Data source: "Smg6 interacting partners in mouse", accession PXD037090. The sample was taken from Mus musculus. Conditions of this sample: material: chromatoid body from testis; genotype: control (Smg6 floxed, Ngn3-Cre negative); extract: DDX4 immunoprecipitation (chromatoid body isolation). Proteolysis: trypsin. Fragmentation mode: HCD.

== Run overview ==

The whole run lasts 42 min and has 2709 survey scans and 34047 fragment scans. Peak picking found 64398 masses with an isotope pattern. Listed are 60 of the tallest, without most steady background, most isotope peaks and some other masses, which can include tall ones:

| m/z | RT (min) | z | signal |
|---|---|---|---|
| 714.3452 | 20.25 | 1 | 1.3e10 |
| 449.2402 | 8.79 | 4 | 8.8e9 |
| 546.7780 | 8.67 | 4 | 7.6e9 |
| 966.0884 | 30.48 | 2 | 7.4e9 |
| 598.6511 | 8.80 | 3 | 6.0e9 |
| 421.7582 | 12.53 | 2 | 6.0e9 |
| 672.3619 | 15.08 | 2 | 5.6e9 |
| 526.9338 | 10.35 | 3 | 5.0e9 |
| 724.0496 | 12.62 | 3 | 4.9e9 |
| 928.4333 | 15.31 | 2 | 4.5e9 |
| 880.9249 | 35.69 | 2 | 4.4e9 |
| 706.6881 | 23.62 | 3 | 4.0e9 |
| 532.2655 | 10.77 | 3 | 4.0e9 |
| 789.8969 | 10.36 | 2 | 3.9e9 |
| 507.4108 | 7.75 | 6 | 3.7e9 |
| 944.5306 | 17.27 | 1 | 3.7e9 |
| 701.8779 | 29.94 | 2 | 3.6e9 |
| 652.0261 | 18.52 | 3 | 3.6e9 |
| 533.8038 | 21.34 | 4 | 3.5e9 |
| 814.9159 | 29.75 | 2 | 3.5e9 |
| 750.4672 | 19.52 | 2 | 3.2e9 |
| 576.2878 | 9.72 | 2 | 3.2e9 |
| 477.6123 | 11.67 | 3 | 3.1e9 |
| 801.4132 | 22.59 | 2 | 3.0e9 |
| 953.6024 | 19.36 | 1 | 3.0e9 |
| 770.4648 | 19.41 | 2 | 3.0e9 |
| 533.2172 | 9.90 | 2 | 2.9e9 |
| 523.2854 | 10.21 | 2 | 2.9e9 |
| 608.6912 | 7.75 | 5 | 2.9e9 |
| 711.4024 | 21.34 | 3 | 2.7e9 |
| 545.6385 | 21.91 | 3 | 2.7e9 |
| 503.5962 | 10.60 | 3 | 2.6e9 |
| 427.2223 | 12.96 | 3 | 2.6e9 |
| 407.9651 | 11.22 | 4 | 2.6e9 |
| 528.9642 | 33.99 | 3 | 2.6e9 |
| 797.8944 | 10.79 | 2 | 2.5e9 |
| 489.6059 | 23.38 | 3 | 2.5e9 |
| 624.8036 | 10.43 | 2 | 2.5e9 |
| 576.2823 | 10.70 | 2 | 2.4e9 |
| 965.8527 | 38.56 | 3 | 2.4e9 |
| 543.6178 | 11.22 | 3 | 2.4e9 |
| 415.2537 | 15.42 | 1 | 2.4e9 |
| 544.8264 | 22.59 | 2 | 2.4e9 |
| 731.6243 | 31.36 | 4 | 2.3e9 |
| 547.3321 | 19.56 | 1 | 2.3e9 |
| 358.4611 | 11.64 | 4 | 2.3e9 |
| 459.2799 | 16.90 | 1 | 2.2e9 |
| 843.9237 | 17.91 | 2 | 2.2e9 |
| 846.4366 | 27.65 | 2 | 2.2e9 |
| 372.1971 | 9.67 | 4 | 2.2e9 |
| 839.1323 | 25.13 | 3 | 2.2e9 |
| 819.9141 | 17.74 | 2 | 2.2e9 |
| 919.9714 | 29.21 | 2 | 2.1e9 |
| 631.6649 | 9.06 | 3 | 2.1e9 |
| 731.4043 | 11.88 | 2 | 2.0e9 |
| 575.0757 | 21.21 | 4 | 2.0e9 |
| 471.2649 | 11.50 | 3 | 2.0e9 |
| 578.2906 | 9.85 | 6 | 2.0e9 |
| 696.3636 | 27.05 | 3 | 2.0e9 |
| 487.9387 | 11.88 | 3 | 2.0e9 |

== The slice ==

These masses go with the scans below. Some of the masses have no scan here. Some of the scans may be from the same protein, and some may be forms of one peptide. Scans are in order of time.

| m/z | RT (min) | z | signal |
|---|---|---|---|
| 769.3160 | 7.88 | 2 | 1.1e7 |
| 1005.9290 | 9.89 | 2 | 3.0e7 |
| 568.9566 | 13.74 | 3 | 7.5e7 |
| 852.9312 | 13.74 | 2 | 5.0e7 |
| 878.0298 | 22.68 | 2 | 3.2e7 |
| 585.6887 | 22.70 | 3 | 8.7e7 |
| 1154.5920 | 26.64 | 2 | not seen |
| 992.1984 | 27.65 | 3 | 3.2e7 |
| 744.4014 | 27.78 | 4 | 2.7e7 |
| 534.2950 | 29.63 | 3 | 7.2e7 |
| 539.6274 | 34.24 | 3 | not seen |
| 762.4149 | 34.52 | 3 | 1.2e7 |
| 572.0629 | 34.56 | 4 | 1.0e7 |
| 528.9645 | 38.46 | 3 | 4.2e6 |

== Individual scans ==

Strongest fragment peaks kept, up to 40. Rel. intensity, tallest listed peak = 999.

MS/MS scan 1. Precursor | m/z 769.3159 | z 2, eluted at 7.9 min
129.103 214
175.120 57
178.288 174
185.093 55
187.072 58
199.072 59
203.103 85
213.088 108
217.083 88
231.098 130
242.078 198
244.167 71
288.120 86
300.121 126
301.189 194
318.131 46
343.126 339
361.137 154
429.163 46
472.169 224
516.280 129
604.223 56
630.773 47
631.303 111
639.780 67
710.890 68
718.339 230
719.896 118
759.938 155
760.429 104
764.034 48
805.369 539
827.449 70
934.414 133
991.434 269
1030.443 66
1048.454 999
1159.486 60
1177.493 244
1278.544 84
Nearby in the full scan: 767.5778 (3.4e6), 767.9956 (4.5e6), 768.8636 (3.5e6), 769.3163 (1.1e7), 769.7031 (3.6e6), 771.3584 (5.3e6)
Leading candidate: [+43.0058]-SETEGGESSDSQGPK
P(correct): 0.90
Also possible: -
Source protein: ATP-dependent RNA helicase DDX4 (Ddx4, Q61496)
Interpreted peaks: y1-H2O at 129.10 | int(EG) at 187.07 | int(ES-H2O) at 199.07 | int(ET-CO) at 203.10 | int(ET-H2O) at 213.09 | int(ES) at 217.08 | int(ET) at 231.10 | b2-H2O at 242.08 | y2 at 244.17 | int(TEG) at 288.12 | y3 at 301.19 | b3-H2O at 343.13 | b3 at 361.14 | b4-H2O at 472.17 | y5 at 516.28 | b6 at 604.22 | y13-H2O 2+ at 630.77 | y6 at 631.30 | y13 2+ at 639.78 | y7 at 718.34 | y8 at 805.37 | y9 at 934.41 | y10 at 991.43 | y11-H2O at 1030.44 | y11 at 1048.45 | y12-H2O at 1159.49 | y12 at 1177.49 | y13 at 1278.54

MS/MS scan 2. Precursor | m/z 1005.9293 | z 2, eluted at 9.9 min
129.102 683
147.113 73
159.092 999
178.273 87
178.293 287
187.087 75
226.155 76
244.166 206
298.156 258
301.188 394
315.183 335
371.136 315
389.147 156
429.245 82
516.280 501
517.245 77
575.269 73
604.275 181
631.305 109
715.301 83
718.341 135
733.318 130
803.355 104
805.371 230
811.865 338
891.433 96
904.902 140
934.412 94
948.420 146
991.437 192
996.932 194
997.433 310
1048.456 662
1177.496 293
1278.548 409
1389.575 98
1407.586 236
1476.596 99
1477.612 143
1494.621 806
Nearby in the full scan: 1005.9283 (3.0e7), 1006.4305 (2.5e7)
Against scan 1, this peptide measures about 473.23 Da heavier. The peaks in common include scan 1's y6, y7, y8, y9, y10, y11, y12 and y13.
Leading candidate: N[+0.9840]SWKSETEGGESSDSQGPK
P(correct): 0.99
Also possible: -
Source protein: ATP-dependent RNA helicase DDX4 (Ddx4, Q61496)
Interpreted peaks: y1-H2O at 129.10 | y1 at 147.11 | W immonium at 159.09 | y2-H2O at 226.16 | y2 at 244.17 | y3 at 301.19 | int(WK) at 315.18 | b3-H2O at 371.14 | b3 at 389.15 | y4 at 429.25 | y5 at 516.28 | b4 at 517.25 | b5 at 604.28 | y6 at 631.31 | b6-H2O at 715.30 | y7 at 718.34 | b6 at 733.32 | y16-NH3 2+ at 803.36 | y8 at 805.37 | y16 2+ at 811.87 | y17 2+ at 904.90 | y9 at 934.41 | y18 2+ at 948.42 | y10 at 991.44 | precursor-H2O 2+ at 996.93 | precursor-H2O 2+ M+1 at 997.43 | y11 at 1048.46 | y12 at 1177.50 | y13 at 1278.55 | y14-H2O at 1389.58 | y14 at 1407.59 | y15-NH3 at 1477.61 | y15 at 1494.62

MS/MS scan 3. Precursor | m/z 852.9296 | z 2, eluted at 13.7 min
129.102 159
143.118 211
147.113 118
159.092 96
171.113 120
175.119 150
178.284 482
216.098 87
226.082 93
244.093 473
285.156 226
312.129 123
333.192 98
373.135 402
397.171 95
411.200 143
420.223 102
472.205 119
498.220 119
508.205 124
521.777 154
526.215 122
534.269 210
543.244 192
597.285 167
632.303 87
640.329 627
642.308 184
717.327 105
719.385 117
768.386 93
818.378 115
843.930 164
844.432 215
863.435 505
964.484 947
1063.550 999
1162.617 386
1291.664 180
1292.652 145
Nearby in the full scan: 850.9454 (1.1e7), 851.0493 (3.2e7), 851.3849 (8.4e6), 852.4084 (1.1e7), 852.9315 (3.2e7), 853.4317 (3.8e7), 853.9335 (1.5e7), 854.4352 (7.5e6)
Leading candidate: GLNEEVVTGSGKNSWK
P(correct): 0.99
Also possible: -
Source protein: ATP-dependent RNA helicase DDX4 (Ddx4, Q61496)
Interpreted peaks: y1-H2O at 129.10 | a2 at 143.12 | y1 at 147.11 | W immonium at 159.09 | b2 at 171.11 | int(NE-CO) at 216.10 | int(NE-H2O) at 226.08 | int(NE) at 244.09 | b3 at 285.16 | y2 at 333.19 | int(NEE) at 373.14 | b4-NH3 at 397.17 | y3 at 420.22 | int(NEEV) at 472.21 | b5-NH3 at 526.22 | y4 at 534.27 | b5 at 543.24 | b6 at 642.31 | y6 at 719.39 | precursor-H2O 2+ at 843.93 | precursor-H2O 2+ M+1 at 844.43 | y8 at 863.44 | y9 at 964.48 | y10 at 1063.55 | y11 at 1162.62 | y12 at 1291.66

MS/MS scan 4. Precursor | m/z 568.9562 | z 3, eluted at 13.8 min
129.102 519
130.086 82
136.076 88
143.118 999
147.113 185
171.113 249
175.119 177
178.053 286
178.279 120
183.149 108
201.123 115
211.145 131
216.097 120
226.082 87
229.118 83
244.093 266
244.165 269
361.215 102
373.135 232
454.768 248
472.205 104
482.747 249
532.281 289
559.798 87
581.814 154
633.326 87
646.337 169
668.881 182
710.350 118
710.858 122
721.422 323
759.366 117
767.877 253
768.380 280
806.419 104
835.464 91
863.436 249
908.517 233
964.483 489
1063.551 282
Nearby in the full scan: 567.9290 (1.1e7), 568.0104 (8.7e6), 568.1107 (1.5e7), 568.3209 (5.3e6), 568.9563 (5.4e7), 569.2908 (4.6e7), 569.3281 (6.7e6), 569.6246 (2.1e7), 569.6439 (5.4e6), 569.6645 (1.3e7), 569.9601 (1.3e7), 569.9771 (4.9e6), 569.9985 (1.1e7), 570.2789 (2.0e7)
The same neutral mass as scan 3, at another charge and at about the same time. Recurring here: that scan's b2, y1, y8, y9 and y10.
Leading candidate: GLNEEVVTGSGKNSWK
P(correct): 0.99
Also possible: -
Source protein: ATP-dependent RNA helicase DDX4 (Ddx4, Q61496)
Interpreted peaks: y1-H2O at 129.10 | y1-NH3 at 130.09 | a2 at 143.12 | y1 at 147.11 | b2 at 171.11 | int(VT) at 201.12 | int(NE-CO) at 216.10 | int(NE-H2O) at 226.08 | int(EV) at 229.12 | int(NE) at 244.09 | int(NEE) at 373.14 | int(NEEV) at 472.21 | y9 2+ at 482.75 | y10 2+ at 532.28 | y11 2+ at 581.81 | y12 2+ at 646.34 | y13 2+ at 710.86 | y14-NH3 2+ at 759.37 | y14 2+ at 767.88 | y14 2+ M+1 at 768.38 | y7 at 806.42 | y8 at 863.44 | y9 at 964.48 | y10 at 1063.55

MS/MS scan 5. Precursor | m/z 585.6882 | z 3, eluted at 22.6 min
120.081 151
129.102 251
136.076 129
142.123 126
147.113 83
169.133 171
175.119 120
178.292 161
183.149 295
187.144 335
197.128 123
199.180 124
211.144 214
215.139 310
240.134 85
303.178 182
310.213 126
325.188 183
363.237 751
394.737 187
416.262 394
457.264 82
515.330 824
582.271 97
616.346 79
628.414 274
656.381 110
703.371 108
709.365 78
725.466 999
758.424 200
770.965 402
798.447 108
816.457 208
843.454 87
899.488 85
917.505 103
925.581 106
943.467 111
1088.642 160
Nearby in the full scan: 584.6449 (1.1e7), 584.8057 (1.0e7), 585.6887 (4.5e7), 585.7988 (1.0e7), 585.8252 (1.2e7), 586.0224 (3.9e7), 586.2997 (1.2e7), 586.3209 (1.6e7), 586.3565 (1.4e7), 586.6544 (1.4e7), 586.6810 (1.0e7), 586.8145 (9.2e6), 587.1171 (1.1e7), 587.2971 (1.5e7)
Leading candidate: LTPVQKYSIPIVLAGR
P(correct): 0.99
Also possible: -
Source protein: ATP-dependent RNA helicase DDX4 (Ddx4, Q61496)
Interpreted peaks: Y immonium at 136.08 | y1 at 175.12 | int(IP-CO) at 183.15 | a2 at 187.14 | b2-H2O at 197.13 | int(IP) at 211.14 | b2 at 215.14 | y3 at 303.18 | int(PIV) at 310.21 | int(PVQ) at 325.19 | y7 2+ at 363.24 | y4 at 416.26 | y5 at 515.33 | int(PVQKY) at 616.35 | y6 at 628.41 | y7 at 725.47 | y14 2+ at 770.97 | b8 at 917.51 | y9 at 925.58 | y10 at 1088.64

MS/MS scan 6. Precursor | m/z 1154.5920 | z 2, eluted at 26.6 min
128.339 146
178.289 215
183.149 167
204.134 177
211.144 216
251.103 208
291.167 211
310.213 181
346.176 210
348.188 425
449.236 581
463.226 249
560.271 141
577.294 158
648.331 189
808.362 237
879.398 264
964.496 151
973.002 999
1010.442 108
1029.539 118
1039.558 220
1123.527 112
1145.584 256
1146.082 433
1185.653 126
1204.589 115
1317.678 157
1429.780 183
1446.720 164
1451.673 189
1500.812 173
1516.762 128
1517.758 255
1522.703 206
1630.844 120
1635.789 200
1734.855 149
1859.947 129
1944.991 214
Leading candidate: YSIPIVLAGRDLMAC[+57.0215]AQTGSGK
P(correct): 0.99
Also possible: -
Source protein: ATP-dependent RNA helicase DDX4 (Ddx4, Q61496)
Interpreted peaks: int(IP-CO) at 183.15 | y2 at 204.13 | int(IP) at 211.14 | b2 at 251.10 | y3 at 291.17 | int(PIV) at 310.21 | b3-H2O at 346.18 | y4 at 348.19 | y5 at 449.24 | y6-NH3 at 560.27 | y6 at 577.29 | y7 at 648.33 | y8 at 808.36 | y9 at 879.40 | y19-NH3 2+ at 964.50 | y19 2+ at 973.00 | y10 at 1010.44 | y20 2+ at 1029.54 | y11 at 1123.53 | precursor-H2O 2+ at 1145.58 | precursor-NH3 2+ at 1146.08 | b11 at 1185.65 | b13 at 1429.78 | y14 at 1451.67 | b14 at 1500.81 | y15 at 1522.70 | y16 at 1635.79 | y17 at 1734.86 | b17 at 1859.95 | y19 at 1944.99

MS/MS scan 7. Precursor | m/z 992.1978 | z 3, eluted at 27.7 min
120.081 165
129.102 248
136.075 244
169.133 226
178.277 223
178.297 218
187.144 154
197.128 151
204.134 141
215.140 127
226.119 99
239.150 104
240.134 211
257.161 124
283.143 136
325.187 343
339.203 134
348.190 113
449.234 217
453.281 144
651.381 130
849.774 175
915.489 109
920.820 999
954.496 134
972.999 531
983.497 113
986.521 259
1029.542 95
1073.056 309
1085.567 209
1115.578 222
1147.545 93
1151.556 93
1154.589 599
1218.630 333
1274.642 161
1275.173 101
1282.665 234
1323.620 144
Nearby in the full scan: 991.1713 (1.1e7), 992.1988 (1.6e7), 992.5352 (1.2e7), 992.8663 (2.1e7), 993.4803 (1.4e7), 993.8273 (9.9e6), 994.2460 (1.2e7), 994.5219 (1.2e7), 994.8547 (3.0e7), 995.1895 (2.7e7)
Compared with scan 6, the neutral mass is about 666.40 Da heavier. Recurring here: scan 6's y2, y4, y5, y19 2+ and y20 2+.
Leading candidate: LTPVQKYSIPIVLAGRDLMAC[+57.0215]AQTGSGK
P(correct): 0.90
Also possible: -
Source protein: ATP-dependent RNA helicase DDX4 (Ddx4, Q61496)
Interpreted peaks: y1-H2O at 129.10 | Y immonium at 136.08 | a2 at 187.14 | b2-H2O at 197.13 | y2 at 204.13 | b2 at 215.14 | int(QK) at 257.16 | int(PVQ) at 325.19 | y4 at 348.19 | y5 at 449.23 | int(PVQK) at 453.28 | y26 3+ at 920.82 | y27 3+ at 954.50 | y19 2+ at 973.00 | precursor-NH3 3+ at 986.52 | y20 2+ at 1029.54 | y21 2+ at 1073.06 | y22 2+ at 1154.59 | y23 2+ at 1218.63 | y24 2+ at 1282.67

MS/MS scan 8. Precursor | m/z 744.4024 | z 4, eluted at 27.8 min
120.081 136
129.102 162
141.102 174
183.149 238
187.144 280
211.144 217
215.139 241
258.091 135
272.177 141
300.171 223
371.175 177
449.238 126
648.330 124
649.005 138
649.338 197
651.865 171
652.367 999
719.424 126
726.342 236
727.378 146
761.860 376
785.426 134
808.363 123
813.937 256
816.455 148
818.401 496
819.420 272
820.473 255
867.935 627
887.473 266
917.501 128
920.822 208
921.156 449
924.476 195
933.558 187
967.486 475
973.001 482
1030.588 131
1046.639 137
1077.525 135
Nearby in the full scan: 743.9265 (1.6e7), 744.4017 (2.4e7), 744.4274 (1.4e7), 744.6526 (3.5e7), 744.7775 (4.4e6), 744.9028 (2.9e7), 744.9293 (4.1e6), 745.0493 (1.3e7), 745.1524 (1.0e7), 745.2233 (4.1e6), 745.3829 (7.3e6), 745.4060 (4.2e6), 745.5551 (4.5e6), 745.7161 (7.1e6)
The same neutral mass as scan 7, in a different charge state and at about the same time. The peaks in common include that scan's b2, y5, y19 2+ and y26 3+.
Leading candidate: LTPVQKYSIPIVLAGRDLMAC[+57.0215]AQTGSGK
P(correct): 0.90
Also possible: -
Source protein: ATP-dependent RNA helicase DDX4 (Ddx4, Q61496)
Interpreted peaks: y1-H2O at 129.10 | a2 at 187.14 | b2 at 215.14 | y5 at 449.24 | y7 at 648.33 | y19 3+ at 649.01 | y19 3+ M+1 at 649.34 | y14 2+ at 726.34 | y15 2+ at 761.86 | y8 at 808.36 | y16 2+ at 818.40 | y17 2+ at 867.94 | b8 at 917.50 | y26 3+ at 920.82 | y26 3+ M+1 at 921.16 | y18 2+ at 924.48 | y19 2+ at 973.00 | b9 at 1030.59

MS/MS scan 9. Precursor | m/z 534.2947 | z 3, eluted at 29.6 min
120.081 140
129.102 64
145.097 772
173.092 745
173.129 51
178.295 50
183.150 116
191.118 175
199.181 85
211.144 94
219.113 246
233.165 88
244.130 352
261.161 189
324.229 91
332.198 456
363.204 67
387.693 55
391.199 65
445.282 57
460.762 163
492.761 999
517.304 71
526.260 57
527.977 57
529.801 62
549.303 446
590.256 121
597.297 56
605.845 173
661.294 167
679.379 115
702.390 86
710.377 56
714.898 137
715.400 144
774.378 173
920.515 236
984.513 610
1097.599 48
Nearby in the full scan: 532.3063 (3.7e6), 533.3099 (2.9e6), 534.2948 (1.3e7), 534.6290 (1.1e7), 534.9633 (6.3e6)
Leading candidate: TAAFLLPILAHMM[+15.9949]R
P(correct): 0.50
Also possible: TAAFLLPILAHM[+15.9949]MR (confidence 0.50)
Source protein: ATP-dependent RNA helicase DDX4 (Ddx4, Q61496)
Interpreted peaks (first sequence): F immonium at 120.08 | a2 at 145.10 | b2 at 173.09 | int(LP-CO) at 183.15 | int(AF-CO) at 191.12 | int(LP) at 211.14 | int(AF) at 219.11 | int(FL-CO) at 233.17 | b3 at 244.13 | int(FL) at 261.16 | int(LLP) at 324.23 | int(AFL) at 332.20 | a4 at 363.20 | y6 2+ at 387.69 | b4 at 391.20 | int(AFLL) at 445.28 | y8-CH4SO 2+ at 460.76 | y8 2+ at 492.76 | y9-CH4SO 2+ at 517.30 | y4-CH4SO at 526.26 | y9 2+ at 549.30 | y4 at 590.26 | y5-CH4SO at 597.30 | y10 2+ at 605.85 | y5 at 661.29 | y11 2+ at 679.38 | y6-CH4SO at 710.38 | y12 2+ at 714.90 | y12 2+ M+1 at 715.40 | y6 at 774.38 | y8-CH4SO at 920.52 | y8 at 984.51 | y9 at 1097.60

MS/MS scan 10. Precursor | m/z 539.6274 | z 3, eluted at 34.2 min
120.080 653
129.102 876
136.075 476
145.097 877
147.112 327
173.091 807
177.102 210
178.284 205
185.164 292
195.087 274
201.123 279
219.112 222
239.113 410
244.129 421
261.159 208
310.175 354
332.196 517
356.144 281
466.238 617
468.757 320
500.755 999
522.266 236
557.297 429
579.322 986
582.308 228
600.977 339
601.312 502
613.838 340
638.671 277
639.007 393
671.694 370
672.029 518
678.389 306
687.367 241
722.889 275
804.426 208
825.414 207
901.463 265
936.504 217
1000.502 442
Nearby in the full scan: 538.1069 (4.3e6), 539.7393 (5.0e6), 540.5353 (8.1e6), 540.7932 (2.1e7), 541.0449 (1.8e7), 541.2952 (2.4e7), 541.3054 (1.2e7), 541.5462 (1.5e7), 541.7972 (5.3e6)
Leading candidate: TAAFLLPILAHM[+15.9949]M[+15.9949]R
P(correct): 0.90
Also possible: -
Source protein: ATP-dependent RNA helicase DDX4 (Ddx4, Q61496)
Interpreted peaks: F immonium at 120.08 | a2 at 145.10 | b2 at 173.09 | b3 at 244.13 | int(AFL) at 332.20 | y8-CH4SO 2+ at 468.76 | y8 2+ at 500.76 | y9 2+ at 557.30 | y10 2+ at 613.84 | y11 2+ at 687.37 | y12 2+ at 722.89 | y8-CH4SO at 936.50 | y8 at 1000.50

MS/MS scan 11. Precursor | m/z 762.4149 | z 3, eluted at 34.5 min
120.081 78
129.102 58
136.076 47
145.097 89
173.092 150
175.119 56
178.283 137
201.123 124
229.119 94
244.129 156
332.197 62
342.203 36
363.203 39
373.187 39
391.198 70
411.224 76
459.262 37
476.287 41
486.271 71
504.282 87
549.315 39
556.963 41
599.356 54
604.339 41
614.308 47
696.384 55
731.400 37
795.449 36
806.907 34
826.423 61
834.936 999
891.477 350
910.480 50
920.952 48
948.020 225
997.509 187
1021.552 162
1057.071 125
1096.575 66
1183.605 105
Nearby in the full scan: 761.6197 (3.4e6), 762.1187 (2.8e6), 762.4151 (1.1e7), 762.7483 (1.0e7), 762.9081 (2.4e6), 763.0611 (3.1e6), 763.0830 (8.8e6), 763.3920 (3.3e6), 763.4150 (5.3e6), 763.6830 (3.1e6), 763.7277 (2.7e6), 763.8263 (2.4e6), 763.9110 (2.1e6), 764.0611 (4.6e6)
Relative to scan 10, this peptide measures about 668.36 Da heavier. Shared peaks include scan 10's b2 and b3. Shifted by that mass, divided by the ion's charge: that scan's y8 2+ to 834.94 (y15 2+ here), y9 2+ to 891.48 (y16 2+ here), y10 2+ to 948.02 (y17 2+ here), y11 2+ to 1021.55 (y18 2+ here), y12 2+ to 1057.07 (y19 2+ here).
Leading candidate: TAAFLLPILAHMMRDGITASR
P(correct): 0.90
Also possible: -
Source protein: ATP-dependent RNA helicase DDX4 (Ddx4, Q61496)
Interpreted peaks: F immonium at 120.08 | a2 at 145.10 | b2 at 173.09 | y1 at 175.12 | b3 at 244.13 | int(AFL) at 332.20 | a4 at 363.20 | b4-H2O at 373.19 | b4 at 391.20 | a5 at 476.29 | b5-H2O at 486.27 | b5 at 504.28 | b6-H2O at 599.36 | y6 at 604.34 | y15-NH3 2+ at 826.42 | y15 2+ at 834.94 | y16 2+ at 891.48 | y17 2+ at 948.02 | y18 2+ at 1021.55 | y19 2+ at 1057.07

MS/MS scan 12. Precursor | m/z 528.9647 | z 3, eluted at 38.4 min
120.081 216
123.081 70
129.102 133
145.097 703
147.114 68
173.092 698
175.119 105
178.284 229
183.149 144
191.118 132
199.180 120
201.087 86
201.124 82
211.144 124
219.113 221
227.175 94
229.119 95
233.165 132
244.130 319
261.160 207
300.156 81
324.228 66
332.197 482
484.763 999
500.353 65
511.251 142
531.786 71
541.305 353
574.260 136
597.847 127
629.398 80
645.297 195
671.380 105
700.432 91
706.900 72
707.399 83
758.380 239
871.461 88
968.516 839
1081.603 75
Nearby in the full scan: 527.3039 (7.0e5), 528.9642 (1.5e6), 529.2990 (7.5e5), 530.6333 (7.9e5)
Relative to scan 10, this peptide measures about 31.99 Da lighter. Recurring here: scan 10's b2 and b3. Shifted by that mass, divided by the ion's charge: that scan's y8 to 968.52, y8 2+ to 484.76, y9 2+ to 541.31, y10 2+ to 597.85, y11 2+ to 671.38.
Leading candidate: TAAFLLPILAHMMR
P(correct): 0.99
Also possible: -
Source protein: ATP-dependent RNA helicase DDX4 (Ddx4, Q61496)
Interpreted peaks: F immonium at 120.08 | a2 at 145.10 | b2 at 173.09 | y1 at 175.12 | int(LP-CO) at 183.15 | int(AF-CO) at 191.12 | int(LL-CO) at 199.18 | int(LP) at 211.14 | int(AF) at 219.11 | int(LL) at 227.18 | int(FL-CO) at 233.17 | b3 at 244.13 | int(FL) at 261.16 | int(LLP) at 324.23 | int(AFL) at 332.20 | y8 2+ at 484.76 | y9 2+ at 541.31 | y4 at 574.26 | y10 2+ at 597.85 | y5 at 645.30 | y11 2+ at 671.38 | y12 2+ at 706.90 | y12 2+ M+1 at 707.40 | y6 at 758.38 | y7 at 871.46 | y8 at 968.52 | y9 at 1081.60

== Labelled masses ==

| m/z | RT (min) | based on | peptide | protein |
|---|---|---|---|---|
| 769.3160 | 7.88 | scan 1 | [+43.0058]-SETEGGESSDSQGPK | Ddx4 |
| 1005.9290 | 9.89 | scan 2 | N[+0.9840]SWKSETEGGESSDSQGPK | Ddx4 |
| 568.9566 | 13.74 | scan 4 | GLNEEVVTGSGKNSWK | Ddx4 |
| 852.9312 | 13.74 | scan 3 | GLNEEVVTGSGKNSWK | Ddx4 |
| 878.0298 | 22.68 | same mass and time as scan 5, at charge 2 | LTPVQKYSIPIVLAGR | Ddx4 |
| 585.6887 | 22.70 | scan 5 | LTPVQKYSIPIVLAGR | Ddx4 |
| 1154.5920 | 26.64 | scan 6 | YSIPIVLAGRDLMAC[+57.0215]AQTGSGK | Ddx4 |
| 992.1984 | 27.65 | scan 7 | LTPVQKYSIPIVLAGRDLMAC[+57.0215]AQTGSGK | Ddx4 |
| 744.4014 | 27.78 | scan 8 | LTPVQKYSIPIVLAGRDLMAC[+57.0215]AQTGSGK | Ddx4 |
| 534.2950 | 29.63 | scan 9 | TAAFLLPILAHMM[+15.9949]R (site uncertain) | Ddx4 |
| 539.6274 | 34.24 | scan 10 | TAAFLLPILAHM[+15.9949]M[+15.9949]R | Ddx4 |
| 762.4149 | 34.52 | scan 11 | TAAFLLPILAHMMRDGITASR | Ddx4 |
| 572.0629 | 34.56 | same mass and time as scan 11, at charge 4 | TAAFLLPILAHMMRDGITASR | Ddx4 |
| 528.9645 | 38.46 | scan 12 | TAAFLLPILAHMMR | Ddx4 |

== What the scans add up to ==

- Scans 1, 2, 3, 4, 5, 6, 7, 8, 9, 10, 11 and 12: 8 peptides of ATP-dependent RNA helicase DDX4 (Ddx4, Q61496). These scans cover residues 186-216 and 284-332 of its 702 residues.